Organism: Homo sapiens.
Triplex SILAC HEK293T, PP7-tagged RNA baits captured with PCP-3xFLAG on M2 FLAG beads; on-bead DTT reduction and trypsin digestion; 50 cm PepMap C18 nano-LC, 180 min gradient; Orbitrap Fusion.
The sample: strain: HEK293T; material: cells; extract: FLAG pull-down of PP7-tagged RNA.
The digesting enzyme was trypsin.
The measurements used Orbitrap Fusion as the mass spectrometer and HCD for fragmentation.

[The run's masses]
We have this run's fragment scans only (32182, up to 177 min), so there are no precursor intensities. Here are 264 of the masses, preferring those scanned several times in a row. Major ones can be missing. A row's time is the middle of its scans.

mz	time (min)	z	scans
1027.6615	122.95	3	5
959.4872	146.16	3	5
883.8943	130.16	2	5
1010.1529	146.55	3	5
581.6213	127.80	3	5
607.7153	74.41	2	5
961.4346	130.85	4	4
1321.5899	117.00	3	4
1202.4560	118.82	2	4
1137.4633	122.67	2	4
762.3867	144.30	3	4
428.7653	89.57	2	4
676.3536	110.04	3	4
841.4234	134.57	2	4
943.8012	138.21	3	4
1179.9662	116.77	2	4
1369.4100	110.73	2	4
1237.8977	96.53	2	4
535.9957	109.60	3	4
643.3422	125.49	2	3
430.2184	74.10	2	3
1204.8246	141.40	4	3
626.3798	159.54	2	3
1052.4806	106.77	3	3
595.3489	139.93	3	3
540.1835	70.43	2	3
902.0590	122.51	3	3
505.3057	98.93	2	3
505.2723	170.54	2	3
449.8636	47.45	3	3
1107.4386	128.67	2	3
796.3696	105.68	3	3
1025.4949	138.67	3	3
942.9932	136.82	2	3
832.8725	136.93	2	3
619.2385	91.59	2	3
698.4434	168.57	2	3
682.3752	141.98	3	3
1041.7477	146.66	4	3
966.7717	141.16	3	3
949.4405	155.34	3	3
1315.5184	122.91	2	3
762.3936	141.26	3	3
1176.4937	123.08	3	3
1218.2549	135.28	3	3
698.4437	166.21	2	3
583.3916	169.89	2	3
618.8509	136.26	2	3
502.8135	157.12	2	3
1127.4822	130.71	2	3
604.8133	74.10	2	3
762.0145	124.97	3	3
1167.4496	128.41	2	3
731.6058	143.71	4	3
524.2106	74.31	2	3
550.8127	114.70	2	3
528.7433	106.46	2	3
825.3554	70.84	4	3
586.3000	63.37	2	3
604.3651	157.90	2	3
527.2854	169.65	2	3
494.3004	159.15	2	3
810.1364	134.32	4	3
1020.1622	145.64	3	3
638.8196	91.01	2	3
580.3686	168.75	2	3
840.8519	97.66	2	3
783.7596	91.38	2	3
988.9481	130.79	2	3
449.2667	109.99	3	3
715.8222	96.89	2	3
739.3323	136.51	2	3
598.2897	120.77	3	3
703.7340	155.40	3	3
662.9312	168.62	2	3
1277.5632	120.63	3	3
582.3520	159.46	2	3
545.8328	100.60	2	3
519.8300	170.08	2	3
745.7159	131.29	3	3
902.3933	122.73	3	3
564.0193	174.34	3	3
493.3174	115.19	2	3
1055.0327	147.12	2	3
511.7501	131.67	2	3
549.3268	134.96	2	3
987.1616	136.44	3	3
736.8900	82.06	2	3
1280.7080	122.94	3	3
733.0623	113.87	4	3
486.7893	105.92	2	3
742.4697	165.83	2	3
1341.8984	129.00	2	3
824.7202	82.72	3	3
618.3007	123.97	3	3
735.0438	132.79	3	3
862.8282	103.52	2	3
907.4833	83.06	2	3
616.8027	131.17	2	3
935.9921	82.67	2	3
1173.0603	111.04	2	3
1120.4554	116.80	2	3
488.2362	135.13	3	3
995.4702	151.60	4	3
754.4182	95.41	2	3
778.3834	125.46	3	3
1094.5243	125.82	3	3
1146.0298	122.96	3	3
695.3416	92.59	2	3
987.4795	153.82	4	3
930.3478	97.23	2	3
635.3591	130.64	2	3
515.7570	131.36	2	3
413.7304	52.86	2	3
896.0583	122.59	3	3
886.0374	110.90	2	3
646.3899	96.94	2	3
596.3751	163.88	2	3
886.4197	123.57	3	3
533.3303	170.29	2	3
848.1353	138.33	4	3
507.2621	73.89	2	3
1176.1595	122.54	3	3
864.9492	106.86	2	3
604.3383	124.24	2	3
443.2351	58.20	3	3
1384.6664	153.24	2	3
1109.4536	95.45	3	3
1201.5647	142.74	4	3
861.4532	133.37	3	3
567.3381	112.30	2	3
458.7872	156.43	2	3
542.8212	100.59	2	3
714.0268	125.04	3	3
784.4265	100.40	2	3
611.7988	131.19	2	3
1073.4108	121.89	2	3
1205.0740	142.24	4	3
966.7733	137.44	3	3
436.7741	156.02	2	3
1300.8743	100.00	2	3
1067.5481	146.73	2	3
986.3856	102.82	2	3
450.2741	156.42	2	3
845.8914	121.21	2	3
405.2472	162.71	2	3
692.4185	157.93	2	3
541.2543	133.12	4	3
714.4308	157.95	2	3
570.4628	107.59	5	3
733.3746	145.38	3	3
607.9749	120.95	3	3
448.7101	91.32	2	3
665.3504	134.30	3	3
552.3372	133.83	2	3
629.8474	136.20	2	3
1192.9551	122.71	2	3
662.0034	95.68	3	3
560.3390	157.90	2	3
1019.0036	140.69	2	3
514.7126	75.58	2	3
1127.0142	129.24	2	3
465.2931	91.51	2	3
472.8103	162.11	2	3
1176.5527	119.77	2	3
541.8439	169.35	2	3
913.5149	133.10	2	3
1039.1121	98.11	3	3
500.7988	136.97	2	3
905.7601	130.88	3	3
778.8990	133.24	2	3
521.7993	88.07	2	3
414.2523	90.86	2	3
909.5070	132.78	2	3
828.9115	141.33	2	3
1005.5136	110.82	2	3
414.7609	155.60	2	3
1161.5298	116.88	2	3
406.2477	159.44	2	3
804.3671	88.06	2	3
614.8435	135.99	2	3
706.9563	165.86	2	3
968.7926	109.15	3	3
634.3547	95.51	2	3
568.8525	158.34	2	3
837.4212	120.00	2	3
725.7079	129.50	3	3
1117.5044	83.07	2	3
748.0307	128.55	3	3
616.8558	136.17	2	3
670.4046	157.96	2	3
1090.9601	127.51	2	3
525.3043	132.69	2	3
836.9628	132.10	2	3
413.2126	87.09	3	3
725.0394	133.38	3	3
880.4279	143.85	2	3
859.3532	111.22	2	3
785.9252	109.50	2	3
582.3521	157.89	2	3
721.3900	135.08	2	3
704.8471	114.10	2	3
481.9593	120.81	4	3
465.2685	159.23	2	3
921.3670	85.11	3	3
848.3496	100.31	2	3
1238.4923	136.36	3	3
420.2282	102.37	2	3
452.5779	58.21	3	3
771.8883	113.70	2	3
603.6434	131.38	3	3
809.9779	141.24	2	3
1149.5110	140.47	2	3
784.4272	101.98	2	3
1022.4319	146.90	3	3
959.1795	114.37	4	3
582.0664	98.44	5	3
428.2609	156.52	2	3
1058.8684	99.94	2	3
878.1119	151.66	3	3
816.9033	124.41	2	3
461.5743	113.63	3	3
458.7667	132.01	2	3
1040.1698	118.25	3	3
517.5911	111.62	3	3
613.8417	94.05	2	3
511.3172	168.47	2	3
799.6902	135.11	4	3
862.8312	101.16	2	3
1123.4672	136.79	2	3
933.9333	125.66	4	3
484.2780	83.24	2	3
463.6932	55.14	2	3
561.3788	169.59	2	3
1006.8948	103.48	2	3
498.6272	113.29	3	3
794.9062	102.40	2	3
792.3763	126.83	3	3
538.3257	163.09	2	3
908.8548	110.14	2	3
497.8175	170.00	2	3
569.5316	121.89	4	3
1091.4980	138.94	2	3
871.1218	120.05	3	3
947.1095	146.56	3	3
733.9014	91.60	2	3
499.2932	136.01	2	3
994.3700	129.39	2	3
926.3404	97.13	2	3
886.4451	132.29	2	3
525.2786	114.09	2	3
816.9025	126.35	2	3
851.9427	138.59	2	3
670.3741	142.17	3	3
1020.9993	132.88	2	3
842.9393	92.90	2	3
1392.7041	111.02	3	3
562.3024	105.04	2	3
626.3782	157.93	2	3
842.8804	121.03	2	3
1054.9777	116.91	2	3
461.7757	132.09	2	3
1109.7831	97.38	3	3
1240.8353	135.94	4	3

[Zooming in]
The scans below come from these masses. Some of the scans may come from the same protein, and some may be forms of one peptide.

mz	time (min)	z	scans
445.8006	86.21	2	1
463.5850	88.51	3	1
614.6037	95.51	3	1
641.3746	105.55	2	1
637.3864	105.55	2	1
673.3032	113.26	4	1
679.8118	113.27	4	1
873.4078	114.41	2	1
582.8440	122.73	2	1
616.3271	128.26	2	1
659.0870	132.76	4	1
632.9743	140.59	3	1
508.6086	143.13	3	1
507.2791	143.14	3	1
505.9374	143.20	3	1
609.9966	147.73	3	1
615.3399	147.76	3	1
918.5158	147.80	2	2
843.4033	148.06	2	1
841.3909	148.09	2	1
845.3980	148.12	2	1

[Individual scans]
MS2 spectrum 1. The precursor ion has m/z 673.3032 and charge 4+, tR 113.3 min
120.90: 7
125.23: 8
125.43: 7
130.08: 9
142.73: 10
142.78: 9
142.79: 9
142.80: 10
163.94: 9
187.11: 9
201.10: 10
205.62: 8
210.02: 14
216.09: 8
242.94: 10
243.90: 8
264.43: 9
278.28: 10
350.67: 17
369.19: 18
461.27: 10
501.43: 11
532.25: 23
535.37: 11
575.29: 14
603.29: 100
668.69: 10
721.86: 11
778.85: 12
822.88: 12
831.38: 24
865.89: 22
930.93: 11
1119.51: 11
First choice: RPDYAPMESSDEEDEEFQFIKK [90%]
Peaks accounted for:
130.08  y1-17
350.67  b6^2+
369.19  b3
461.27  y7-18^2+
532.25  b4
535.37  y4
575.29  a5
603.29  b5
778.85  y12^2+
831.38  b7
865.89  y14^2+

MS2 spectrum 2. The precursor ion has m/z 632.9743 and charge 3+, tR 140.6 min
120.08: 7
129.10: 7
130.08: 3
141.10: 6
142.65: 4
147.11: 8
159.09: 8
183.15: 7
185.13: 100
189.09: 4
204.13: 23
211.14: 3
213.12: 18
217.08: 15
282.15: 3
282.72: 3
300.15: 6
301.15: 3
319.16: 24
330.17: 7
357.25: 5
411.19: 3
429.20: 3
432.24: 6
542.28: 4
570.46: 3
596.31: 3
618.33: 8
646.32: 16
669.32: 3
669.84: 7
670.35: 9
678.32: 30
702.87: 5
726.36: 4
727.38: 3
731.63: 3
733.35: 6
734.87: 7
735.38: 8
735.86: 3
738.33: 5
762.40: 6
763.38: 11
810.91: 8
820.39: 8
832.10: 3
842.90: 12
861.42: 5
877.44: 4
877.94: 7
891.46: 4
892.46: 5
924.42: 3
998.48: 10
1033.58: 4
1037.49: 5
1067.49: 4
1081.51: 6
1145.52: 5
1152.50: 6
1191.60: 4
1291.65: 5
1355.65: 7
First choice: none found

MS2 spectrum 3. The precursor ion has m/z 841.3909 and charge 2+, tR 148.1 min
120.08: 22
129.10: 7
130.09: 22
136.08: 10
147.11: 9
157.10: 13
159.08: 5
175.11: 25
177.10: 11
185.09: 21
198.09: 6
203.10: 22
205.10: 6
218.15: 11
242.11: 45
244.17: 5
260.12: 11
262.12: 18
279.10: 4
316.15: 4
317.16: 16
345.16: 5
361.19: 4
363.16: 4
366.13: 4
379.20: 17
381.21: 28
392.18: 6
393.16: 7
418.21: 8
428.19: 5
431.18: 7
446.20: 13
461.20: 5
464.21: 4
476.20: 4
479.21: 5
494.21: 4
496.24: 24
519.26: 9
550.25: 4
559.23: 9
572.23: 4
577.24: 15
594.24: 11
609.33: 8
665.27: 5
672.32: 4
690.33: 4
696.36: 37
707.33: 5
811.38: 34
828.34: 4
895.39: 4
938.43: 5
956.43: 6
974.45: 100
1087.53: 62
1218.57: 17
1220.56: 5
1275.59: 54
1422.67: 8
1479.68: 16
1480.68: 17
First choice: TTGFGMIYDSLDYAK [99%]
Peaks accounted for:
120.08  imm F
129.10  y1-18
130.09  y1-17
136.08  imm Y
147.11  y1
159.08  internal-TG
175.11  a2
177.10  internal-GF-28
185.09  b2-18
203.10  b2
205.10  internal-GF
218.15  y2
242.11  b3-18
260.12  b3
262.12  internal-GFG
279.10  internal-YD
316.15  internal-DSL
363.16  internal-TGFG
366.13  internal-YDS
381.21  y3
392.18  internal-IYD
393.16  internal-GFGM
431.18  internal-DSLD
446.20  b5-18
464.21  b5
479.21  y4-17
496.24  y4
577.24  b6-18
609.33  y5
690.33  b7-18
696.36  y6
811.38  y7
956.43  y8-18
974.45  y8
1087.53  y9
1218.57  y10
1275.59  y11
1422.67  y12
1479.68  y13
1480.68  y13 isotope

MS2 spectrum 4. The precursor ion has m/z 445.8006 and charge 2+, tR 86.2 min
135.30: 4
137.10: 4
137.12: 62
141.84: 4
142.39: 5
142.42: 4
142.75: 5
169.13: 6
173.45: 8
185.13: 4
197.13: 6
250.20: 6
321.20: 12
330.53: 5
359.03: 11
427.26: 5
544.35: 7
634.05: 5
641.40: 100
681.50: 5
First choice: LK(+8)PVFIR(+10) [95%]
Peaks accounted for:
169.13  internal-PV-28
185.13  y1
197.13  internal-PV
250.20  b2
321.20  y5^2+
544.35  y4
641.40  y5

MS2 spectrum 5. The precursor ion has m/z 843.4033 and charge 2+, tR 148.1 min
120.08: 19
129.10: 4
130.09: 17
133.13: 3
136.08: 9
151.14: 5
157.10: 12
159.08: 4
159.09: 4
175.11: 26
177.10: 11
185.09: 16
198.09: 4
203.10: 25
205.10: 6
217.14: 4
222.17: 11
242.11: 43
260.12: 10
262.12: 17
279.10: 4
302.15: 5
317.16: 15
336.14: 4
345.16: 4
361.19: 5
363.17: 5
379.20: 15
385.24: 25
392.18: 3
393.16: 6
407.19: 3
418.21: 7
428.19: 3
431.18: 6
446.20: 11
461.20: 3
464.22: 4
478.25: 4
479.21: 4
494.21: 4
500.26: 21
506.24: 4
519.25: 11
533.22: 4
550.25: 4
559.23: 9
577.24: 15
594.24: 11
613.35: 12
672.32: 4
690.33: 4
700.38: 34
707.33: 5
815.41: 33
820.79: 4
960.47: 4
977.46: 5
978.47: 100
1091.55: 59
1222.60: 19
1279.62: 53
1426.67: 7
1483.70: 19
Against scan 3, this peptide measures about 4.02 Da heavier. Recurring here: scan 3's b2, b3 and b5. Shifted by that mass: that scan's y1 to 151.14, y2 to 222.17, y3 to 385.24, y4 to 500.26, y5 to 613.35.
First choice: TTGFGMIYDSLDYAK(+4) [99%]
Peaks accounted for:
120.08  imm F
133.13  y1-18
136.08  imm Y
151.14  y1
159.08  internal-TG
175.11  a2
177.10  internal-GF-28
185.09  b2-18
203.10  b2
205.10  internal-GF
222.17  y2
242.11  b3-18
260.12  b3
262.12  internal-GFG
279.10  internal-YD
302.15  internal-GMI
336.14  internal-FGM
363.17  internal-TGFG
379.20  a4
385.24  y3
393.16  internal-GFGM
407.19  b4
431.18  internal-DSLD
446.20  b5-18
464.22  b5
479.21  internal-IYDS
500.26  y4
577.24  b6-18
613.35  y5
690.33  b7-18
700.38  y6
815.41  y7
960.47  y8-18
978.47  y8
1091.55  y9
1222.60  y10
1279.62  y11
1426.67  y12
1483.70  y13

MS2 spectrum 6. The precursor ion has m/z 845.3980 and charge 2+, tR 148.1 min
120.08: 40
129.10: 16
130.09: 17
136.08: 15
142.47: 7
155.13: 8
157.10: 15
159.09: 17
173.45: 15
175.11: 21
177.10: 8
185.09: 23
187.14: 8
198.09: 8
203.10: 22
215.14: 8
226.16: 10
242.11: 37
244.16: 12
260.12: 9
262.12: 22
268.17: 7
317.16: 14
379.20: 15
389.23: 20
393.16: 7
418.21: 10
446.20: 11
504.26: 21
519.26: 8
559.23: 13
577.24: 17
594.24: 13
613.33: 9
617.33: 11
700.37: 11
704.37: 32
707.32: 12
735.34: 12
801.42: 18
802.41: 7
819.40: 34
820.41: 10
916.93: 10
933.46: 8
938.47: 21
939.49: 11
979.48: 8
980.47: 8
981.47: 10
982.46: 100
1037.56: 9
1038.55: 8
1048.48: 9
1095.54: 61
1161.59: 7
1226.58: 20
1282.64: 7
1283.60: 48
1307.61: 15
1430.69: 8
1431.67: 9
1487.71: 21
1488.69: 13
Against scan 3, the neutral mass is about 8.01 Da heavier. Shared peaks include that scan's b2 and b3. Shifted by that mass: scan 3's y1 to 155.13, y2 to 226.16, y3 to 389.23, y4 to 504.26, y5 to 617.33.
First choice: TTGFGMIYDSLDYAK(+8) [99%]
Peaks accounted for:
120.08  imm F
136.08  imm Y
155.13  y1
175.11  a2
185.09  b2-18
203.10  b2
226.16  y2
242.11  b3-18
260.12  b3
262.12  internal-GFG
389.23  y3
393.16  internal-GFGM
446.20  b5-18
504.26  y4
577.24  b6-18
617.33  y5
704.37  y6
707.32  y12-17^2+
735.34  y13-18^2+
819.40  y7
982.46  y8
1095.54  y9
1226.58  y10
1283.60  y11
1430.69  y12
1487.71  y13

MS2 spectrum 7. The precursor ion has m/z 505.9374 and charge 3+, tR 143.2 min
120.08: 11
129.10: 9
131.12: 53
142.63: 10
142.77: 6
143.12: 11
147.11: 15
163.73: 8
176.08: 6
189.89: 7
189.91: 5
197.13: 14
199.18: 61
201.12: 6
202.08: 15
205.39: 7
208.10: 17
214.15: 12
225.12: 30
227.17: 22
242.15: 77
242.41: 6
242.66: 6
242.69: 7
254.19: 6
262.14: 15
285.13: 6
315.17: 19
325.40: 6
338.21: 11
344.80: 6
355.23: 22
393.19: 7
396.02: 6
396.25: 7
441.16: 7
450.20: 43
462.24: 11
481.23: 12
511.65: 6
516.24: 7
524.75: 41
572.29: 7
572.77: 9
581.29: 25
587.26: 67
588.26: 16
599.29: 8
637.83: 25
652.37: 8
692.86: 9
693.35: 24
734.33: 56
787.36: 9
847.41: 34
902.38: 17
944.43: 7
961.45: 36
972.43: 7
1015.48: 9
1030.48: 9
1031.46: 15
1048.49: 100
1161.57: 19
First choice: LQLLSNLFHGMDK [99%]
Peaks accounted for:
120.08  imm F
129.10  y1-18
147.11  y1
199.18  internal-LL-28
201.12  internal-LS
202.08  internal-SN
214.15  a2
225.12  b2-17
227.17  internal-LL
242.15  b2
262.14  y2
285.13  y5-18^2+
315.17  internal-LSN
338.21  b3-17
355.23  b3
441.16  internal-HGMD
450.20  y4
462.24  internal-SNLF
481.23  y8^2+
524.75  y9^2+
572.29  y10-18^2+
572.77  y10-17^2+
581.29  y10^2+
587.26  y5
637.83  y11^2+
652.37  b6-17
692.86  y12-18^2+
693.35  y12-17^2+
734.33  y6
847.41  y7
944.43  y8-17
961.45  y8
1030.48  y9-18
1031.46  y9-17
1048.49  y9
1161.57  y10

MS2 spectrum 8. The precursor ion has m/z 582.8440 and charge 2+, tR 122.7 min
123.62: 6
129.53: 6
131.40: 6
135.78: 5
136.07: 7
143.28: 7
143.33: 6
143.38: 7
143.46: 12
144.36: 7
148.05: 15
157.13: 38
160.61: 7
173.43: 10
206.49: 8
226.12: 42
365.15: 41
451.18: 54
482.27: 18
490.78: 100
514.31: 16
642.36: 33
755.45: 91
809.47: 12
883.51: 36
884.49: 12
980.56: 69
First choice: AIPQLQGYLR(+6) [99%]
Peaks accounted for:
136.07  imm Y
157.13  a2
226.12  internal-PQ
482.27  y8-17^2+
490.78  y8^2+
514.31  y4
642.36  y5
755.45  y6
883.51  y7
980.56  y8

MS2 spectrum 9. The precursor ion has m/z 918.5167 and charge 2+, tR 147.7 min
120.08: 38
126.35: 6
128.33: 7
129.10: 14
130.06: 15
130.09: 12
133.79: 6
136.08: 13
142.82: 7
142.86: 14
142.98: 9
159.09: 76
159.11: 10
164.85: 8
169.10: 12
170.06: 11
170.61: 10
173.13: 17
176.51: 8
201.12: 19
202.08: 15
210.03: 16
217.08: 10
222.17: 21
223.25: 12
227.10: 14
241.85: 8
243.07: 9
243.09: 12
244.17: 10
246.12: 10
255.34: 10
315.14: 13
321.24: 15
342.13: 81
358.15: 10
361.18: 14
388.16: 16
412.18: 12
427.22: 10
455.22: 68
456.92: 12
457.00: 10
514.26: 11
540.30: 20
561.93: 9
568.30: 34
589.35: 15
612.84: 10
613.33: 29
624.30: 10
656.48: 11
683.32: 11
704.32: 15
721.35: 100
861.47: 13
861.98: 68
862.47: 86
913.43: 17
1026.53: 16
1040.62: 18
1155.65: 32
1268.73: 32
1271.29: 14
First choice: IPDEIIDMVK(+4)EEVVAK(+4) [99%]
Peaks accounted for:
222.17  y2
321.24  y3
342.13  internal-PDE
427.22  a4
455.22  b4
540.30  a5
568.30  b5
861.98  y15^2+
862.47  y15^2+ isotope
1026.53  b9
1040.62  y9
1155.65  y10
1268.73  y11

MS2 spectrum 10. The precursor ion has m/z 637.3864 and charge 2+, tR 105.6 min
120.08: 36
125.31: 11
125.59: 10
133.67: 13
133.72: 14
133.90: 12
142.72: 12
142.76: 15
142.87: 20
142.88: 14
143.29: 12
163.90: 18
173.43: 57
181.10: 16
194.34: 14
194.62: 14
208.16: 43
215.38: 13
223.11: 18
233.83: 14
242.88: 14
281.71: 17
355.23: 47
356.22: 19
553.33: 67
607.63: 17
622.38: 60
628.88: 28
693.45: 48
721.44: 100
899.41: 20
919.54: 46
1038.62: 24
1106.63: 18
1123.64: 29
First choice: R(+6)FVNVVPTFGK(+4) [99%]
Peaks accounted for:
120.08  imm F
208.16  y2
355.23  y3
553.33  y5
622.38  b5
628.88  p-17^2+
693.45  a6
721.44  b6
919.54  b8
1123.64  b10

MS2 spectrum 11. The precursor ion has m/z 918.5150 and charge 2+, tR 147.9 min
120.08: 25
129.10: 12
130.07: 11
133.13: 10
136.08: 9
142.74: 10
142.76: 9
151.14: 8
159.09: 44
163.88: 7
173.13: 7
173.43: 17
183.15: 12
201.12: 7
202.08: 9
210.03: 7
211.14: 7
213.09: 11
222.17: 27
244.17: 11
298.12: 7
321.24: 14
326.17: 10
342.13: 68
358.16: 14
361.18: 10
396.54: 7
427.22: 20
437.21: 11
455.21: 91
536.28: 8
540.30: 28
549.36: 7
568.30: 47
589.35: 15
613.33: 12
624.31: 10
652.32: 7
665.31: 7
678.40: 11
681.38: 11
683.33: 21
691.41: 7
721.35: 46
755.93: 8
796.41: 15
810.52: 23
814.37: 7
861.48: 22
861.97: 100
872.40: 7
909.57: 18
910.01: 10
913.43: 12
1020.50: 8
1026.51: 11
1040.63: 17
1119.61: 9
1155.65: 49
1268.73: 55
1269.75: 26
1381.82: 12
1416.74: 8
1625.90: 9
The same precursor as scan 9 and at about the same time. The peaks in common include scan 9's b5, b9, y2, y3, y9, y10, y11 and y15^2+.
First choice: IPDEIIDMVK(+4)EEVVAK(+4) [99%]
Peaks accounted for:
133.13  y1-18
151.14  y1
183.15  a2
211.14  b2
213.09  internal-PD
222.17  y2
321.24  y3
326.17  b3
342.13  internal-PDE
358.16  internal-DEI
427.22  a4
455.21  b4
540.30  a5
549.36  y5
568.30  b5
678.40  y6
681.38  b6
691.41  y12^2+
755.93  y13^2+
796.41  b7
810.52  y7
861.97  y15^2+
910.01  p-17^2+
1026.51  b9
1040.63  y9
1155.65  y10
1268.73  y11
1381.82  y12
1416.74  b12
1625.90  y14

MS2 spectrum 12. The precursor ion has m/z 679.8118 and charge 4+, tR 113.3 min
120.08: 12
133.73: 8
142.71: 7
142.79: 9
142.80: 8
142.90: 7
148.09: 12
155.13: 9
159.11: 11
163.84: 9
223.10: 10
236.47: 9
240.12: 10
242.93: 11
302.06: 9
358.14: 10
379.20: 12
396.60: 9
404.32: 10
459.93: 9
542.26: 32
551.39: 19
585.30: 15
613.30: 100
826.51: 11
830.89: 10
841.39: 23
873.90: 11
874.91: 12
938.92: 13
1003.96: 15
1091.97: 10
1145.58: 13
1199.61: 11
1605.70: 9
First choice: R(+10)PDYAPMESSDEEDEEFQFIK(+8)K(+8) [99%]
Peaks accounted for:
120.08  imm F
155.13  y1
358.14  internal-PME
379.20  b3
404.32  y3
542.26  b4
551.39  y4
585.30  a5
613.30  b5
826.51  y6
841.39  b7
873.90  y14^2+
1199.61  y9

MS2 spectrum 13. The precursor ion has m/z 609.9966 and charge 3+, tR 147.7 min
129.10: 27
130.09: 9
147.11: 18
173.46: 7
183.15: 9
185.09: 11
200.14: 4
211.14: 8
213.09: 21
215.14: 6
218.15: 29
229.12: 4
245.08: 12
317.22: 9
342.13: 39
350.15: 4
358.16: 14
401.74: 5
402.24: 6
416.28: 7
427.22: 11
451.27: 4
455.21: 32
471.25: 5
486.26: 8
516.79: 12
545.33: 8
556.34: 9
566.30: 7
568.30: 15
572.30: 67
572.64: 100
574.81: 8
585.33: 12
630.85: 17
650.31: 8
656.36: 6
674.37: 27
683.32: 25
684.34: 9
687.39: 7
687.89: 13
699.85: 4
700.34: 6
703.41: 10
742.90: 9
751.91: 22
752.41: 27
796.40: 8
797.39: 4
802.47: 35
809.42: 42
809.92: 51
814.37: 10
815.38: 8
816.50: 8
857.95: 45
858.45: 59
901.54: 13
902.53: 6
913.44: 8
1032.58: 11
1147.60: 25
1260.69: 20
Relative to scan 11, this peptide measures about 8.05 Da lighter. The peaks in common include scan 11's b2, b4, b5 and b7. Shifted by that mass, divided by the ion's charge: that scan's y7 to 802.47, y9 to 1032.58, y10 to 1147.60, y11 to 1260.69, y12^2+ to 687.39.
First choice: IPDEIIDMVKEEVVAK [99%]
Peaks accounted for:
129.10  y1-18
130.09  y1-17
147.11  y1
183.15  a2
185.09  internal-PD-28
200.14  y2-18
211.14  b2
213.09  internal-PD
218.15  y2
229.12  internal-ID
245.08  internal-DE
317.22  y3
342.13  internal-PDE
358.16  internal-DEI
401.74  y7^2+
416.28  y4
427.22  a4
451.27  y8^2+
455.21  b4
471.25  internal-DEII
486.26  internal-VKEE
516.79  y9^2+
545.33  y5
568.30  b5
572.30  y15^3+
572.64  y15^3+ isotope
630.85  y11^2+
656.36  y6-18
674.37  y6
683.32  internal-PDEIID
687.39  y12^2+
742.90  y13-18^2+
751.91  y13^2+
752.41  y13^2+ isotope
796.40  b7
802.47  y7
809.42  y14^2+
809.92  y14^2+ isotope
857.95  y15^2+
858.45  y15^2+ isotope
901.54  y8
1032.58  y9
1147.60  y10
1260.69  y11

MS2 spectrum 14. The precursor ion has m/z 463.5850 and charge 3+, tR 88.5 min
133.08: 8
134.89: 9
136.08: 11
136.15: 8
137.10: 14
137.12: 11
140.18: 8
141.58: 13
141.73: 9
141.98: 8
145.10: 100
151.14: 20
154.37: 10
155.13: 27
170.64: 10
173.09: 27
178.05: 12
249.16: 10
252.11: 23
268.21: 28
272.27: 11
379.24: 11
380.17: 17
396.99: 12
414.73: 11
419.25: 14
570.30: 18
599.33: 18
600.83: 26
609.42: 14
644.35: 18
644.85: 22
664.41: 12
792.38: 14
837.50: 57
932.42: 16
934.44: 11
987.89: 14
First choice: TAQNHPMLVELK(+8) [99%]
Peaks accounted for:
137.12  y1-18
145.10  a2
155.13  y1
173.09  b2
252.11  internal-NH
268.21  y2
379.24  y3-18
380.17  internal-QNH
419.25  y7^2+
644.35  y11^2+
644.85  y11^2+ isotope
837.50  y7

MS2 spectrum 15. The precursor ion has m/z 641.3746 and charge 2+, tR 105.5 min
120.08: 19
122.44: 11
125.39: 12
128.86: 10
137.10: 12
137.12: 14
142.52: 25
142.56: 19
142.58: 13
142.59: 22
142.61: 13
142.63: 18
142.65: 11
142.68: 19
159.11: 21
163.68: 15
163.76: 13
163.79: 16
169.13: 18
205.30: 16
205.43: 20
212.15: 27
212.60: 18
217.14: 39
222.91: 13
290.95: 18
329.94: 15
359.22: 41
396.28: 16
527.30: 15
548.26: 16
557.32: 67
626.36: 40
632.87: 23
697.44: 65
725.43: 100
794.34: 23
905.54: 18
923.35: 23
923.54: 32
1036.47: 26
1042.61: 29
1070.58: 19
First choice: R(+10)FVNVVPTFGK(+8) [99%]
Peaks accounted for:
120.08  imm F
137.12  y1-18
212.15  y2
359.22  y3
527.30  b4
557.32  y5
626.36  b5
697.44  a6
725.43  b6
923.54  b8

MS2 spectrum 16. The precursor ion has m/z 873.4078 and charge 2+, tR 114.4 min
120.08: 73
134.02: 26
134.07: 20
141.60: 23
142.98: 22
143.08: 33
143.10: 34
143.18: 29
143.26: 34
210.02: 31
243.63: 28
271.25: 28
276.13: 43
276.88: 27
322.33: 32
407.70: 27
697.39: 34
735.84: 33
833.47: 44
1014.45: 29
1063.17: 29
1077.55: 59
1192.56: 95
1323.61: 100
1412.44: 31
First choice: GAFFMDEDEEVYK(+4)R(+6) [90%]
Peaks accounted for:
120.08  imm F
276.13  b3
735.84  y11^2+
833.47  y6
1077.55  y8
1192.56  y9
1323.61  y10

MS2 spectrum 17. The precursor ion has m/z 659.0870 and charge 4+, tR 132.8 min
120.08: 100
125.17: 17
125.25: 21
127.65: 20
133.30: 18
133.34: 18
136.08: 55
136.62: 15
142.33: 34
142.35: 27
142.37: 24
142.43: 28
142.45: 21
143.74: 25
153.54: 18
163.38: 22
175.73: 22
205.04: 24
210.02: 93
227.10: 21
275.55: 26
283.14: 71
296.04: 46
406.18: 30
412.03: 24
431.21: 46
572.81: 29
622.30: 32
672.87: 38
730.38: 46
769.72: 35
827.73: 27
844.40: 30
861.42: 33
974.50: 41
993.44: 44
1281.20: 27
First choice: FYQNNK(+4)DFIDSLGLLHEQNMAK(+4) [60%]
Peaks accounted for:
120.08  imm F
136.08  imm Y
283.14  a2
431.21  y7^2+
572.81  y10^2+
672.87  y12^2+
730.38  y13^2+
844.40  y7-17
861.42  y7
974.50  y8

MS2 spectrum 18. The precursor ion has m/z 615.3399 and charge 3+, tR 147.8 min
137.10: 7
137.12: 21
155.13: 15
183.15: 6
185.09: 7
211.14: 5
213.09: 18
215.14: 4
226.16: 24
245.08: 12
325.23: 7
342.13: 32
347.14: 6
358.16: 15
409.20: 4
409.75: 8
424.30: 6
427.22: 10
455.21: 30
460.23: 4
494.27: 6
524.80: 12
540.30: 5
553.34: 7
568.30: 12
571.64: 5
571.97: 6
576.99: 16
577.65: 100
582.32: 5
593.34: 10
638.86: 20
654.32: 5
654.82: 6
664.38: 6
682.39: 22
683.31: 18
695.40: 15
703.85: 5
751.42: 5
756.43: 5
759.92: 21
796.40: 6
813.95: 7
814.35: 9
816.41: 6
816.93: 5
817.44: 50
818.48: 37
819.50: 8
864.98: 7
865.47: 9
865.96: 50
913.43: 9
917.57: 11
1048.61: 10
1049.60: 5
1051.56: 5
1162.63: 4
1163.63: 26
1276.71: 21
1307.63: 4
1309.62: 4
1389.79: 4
Relative to scan 13, this peptide measures about 16.03 Da heavier. Shared peaks include that scan's b2, b4, b5 and b7. Shifted by that mass, divided by the ion's charge: scan 13's y7 to 818.48, y7^2+ to 409.75, y8 to 917.57, y9 to 1048.61, y9^2+ to 524.80.
First choice: IPDEIIDMVK(+8)EEVVAK(+8) [99%]
Peaks accounted for:
137.12  y1-18
155.13  y1
183.15  a2
185.09  internal-PD-28
211.14  b2
213.09  internal-PD
226.16  y2
245.08  internal-DE
325.23  y3
342.13  internal-PDE
358.16  internal-DEI
409.75  y7^2+
424.30  y4
427.22  a4
455.21  b4
494.27  internal-VK(+8)EE
524.80  y9^2+
540.30  a5
553.34  y5
568.30  b5
577.65  y15^3+
582.32  y10^2+
638.86  y11^2+
664.38  y6-18
682.39  y6
695.40  y12^2+
751.42  y13-17^2+
759.92  y13^2+
796.40  b7
817.44  y14^2+
818.48  y7
865.96  y15^2+
917.57  y8
1048.61  y9
1162.63  b10
1163.63  y10
1276.71  y11
1389.79  y12

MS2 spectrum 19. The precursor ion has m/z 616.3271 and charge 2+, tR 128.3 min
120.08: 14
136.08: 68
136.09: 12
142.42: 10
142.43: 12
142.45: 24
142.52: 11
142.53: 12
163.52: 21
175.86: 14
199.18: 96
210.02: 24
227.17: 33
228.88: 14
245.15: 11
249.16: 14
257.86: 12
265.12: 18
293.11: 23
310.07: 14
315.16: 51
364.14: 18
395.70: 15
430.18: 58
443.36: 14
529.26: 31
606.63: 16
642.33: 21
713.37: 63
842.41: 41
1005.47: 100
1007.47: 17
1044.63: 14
First choice: LLYEALVDC(cam)K(+8) [99%]
Peaks accounted for:
136.08  imm Y
199.18  a2
227.17  b2
265.12  internal-YE-28
293.11  internal-YE
315.16  y2
364.14  internal-YEA
430.18  y3
529.26  y4
642.33  y5
713.37  y6
842.41  y7
1005.47  y8

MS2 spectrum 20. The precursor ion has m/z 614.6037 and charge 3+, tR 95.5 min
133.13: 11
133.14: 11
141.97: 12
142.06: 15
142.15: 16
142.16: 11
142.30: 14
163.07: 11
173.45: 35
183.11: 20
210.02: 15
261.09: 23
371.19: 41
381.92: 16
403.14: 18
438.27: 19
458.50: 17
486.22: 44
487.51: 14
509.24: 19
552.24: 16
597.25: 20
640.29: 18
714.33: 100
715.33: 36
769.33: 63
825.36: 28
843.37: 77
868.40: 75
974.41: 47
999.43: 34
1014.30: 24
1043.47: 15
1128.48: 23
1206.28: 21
First choice: K(+8)NEEMEVMEVEDEGR(+10) [99%]
Peaks accounted for:
261.09  internal-EM
371.19  y3
486.22  y4
509.24  b4
597.25  y5-18
640.29  b5
714.33  y6
769.33  b6
825.36  y7-18
843.37  y7
868.40  b7
974.41  y8
999.43  b8
1128.48  b9

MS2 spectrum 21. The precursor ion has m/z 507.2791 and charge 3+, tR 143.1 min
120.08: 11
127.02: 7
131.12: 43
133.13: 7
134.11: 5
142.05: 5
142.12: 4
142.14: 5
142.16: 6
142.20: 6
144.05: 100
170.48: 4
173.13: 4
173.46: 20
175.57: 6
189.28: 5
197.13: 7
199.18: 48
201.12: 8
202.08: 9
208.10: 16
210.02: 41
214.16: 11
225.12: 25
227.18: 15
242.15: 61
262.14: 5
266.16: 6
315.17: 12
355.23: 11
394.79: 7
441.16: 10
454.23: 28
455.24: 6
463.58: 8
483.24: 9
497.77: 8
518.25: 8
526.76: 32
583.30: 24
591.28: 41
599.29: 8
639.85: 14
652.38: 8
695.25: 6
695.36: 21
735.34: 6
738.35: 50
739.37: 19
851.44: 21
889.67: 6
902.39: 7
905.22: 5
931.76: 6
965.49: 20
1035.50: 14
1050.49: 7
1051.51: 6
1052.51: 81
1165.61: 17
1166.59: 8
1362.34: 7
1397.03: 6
Relative to scan 7, the neutral mass is about 4.03 Da heavier. Shared peaks include that scan's b2 and b3. Moved by the same mass: scan 7's y2 to 266.16, y4 to 454.23, y5 to 591.28, y6 to 738.35, y7 to 851.44.
First choice: LQLLSNLFHGMDK(+4) [99%]
Peaks accounted for:
120.08  imm F
133.13  y1-18
134.11  y1-17
173.13  internal-LS-28
199.18  internal-LL-28
201.12  internal-LS
202.08  internal-SN
214.16  a2
225.12  b2-17
227.18  internal-LL
242.15  b2
266.16  y2
315.17  internal-LSN
355.23  b3
441.16  internal-HGMD
454.23  y4
483.24  y8^2+
526.76  y9^2+
583.30  y10^2+
591.28  y5
639.85  y11^2+
695.36  y12-17^2+
738.35  y6
851.44  y7
1035.50  y9-17
1052.51  y9
1165.61  y10

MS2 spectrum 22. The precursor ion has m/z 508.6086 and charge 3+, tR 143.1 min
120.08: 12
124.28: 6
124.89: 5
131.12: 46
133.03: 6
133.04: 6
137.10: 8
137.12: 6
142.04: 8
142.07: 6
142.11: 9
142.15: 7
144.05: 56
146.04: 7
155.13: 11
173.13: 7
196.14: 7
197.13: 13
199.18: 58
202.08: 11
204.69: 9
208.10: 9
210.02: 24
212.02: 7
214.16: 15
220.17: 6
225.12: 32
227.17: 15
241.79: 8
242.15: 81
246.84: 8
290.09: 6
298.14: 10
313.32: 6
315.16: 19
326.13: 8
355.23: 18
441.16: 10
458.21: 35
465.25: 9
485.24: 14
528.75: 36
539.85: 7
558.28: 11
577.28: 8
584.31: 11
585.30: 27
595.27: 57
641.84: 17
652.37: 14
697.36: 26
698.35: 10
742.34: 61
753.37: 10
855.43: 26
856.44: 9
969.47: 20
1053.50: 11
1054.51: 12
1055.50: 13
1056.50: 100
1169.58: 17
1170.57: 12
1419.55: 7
Relative to scan 7, the neutral mass is about 8.01 Da heavier. Recurring here: that scan's b2 and b3. Shifted by that mass: scan 7's y1 to 155.13, y4 to 458.21, y5 to 595.27, y6 to 742.34, y7 to 855.43.
First choice: LQLLSNLFHGMDK(+8) [99%]
Peaks accounted for:
120.08  imm F
137.12  y1-18
155.13  y1
199.18  internal-LL-28
202.08  internal-SN
214.16  a2
225.12  b2-17
227.17  internal-LL
242.15  b2
298.14  y5^2+
315.16  internal-LSN
326.13  internal-HGM
355.23  b3
441.16  internal-HGMD
458.21  y4
485.24  y8^2+
528.75  y9^2+
585.30  y10^2+
595.27  y5
641.84  y11^2+
652.37  b6-17
697.36  y12-17^2+
742.34  y6
855.43  y7
969.47  y8
1056.50  y9
1169.58  y10

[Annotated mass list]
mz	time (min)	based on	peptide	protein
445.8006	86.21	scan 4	LK(+8)PVFIR(+10)	MFAP1
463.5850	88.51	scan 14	TAQNHPMLVELK(+8)	LSM4
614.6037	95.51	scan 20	K(+8)NEEMEVMEVEDEGR(+10)	MFAP1
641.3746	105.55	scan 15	R(+10)FVNVVPTFGK(+8)	FAU
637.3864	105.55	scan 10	R(+6)FVNVVPTFGK(+4)	FAU
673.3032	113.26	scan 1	RPDYAPMESSDEEDEEFQFIKK	MFAP1
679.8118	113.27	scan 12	R(+10)PDYAPMESSDEEDEEFQFIK(+8)K(+8)	MFAP1
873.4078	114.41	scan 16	GAFFMDEDEEVYK(+4)R(+6)	MFAP1
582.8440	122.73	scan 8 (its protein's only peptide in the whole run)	AIPQLQGYLR(+6)	RPL6 (rests on one peptide)
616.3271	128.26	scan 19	LLYEALVDC(cam)K(+8)	EIF3M
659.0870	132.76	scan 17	FYQNNK(+4)DFIDSLGLLHEQNMAK(+4) (uncertain)	EIF3M, if the peptide is right
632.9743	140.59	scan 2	no label	-
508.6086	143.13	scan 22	LQLLSNLFHGMDK(+8)	EIF3M
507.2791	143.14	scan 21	LQLLSNLFHGMDK(+4)	EIF3M
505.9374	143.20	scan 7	LQLLSNLFHGMDK	EIF3M
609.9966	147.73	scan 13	IPDEIIDMVKEEVVAK	LSM4
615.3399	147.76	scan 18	IPDEIIDMVK(+8)EEVVAK(+8)	LSM4
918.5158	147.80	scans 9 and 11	IPDEIIDMVK(+4)EEVVAK(+4)	LSM4
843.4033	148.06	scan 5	TTGFGMIYDSLDYAK(+4)	RPS24
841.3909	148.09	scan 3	TTGFGMIYDSLDYAK	RPS24
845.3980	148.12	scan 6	TTGFGMIYDSLDYAK(+8)	RPS24

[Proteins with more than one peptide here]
- Scans 1, 4, 12, 16 and 20: 4 peptides of Microfibrillar-associated protein 1 (MFAP1, P55081). These scans cover residues 44-65, 160-174, 199-205 and 345-358 of its 439 residues.
- Scans 7, 19, 21 and 22: 2 peptides of Eukaryotic translation initiation factor 3 subunit M (EIF3M, Q7L2H7). These scans cover residues 103-115 and 167-176 of its 374 residues. Scan 17 may belong here too.
- Scans 9, 11, 13, 14 and 18: 2 peptides of U6 snRNA-associated Sm-like protein LSm4 (LSM4, Q9Y4Z0). These scans cover residues 9-20 and 71-86 of its 139 residues.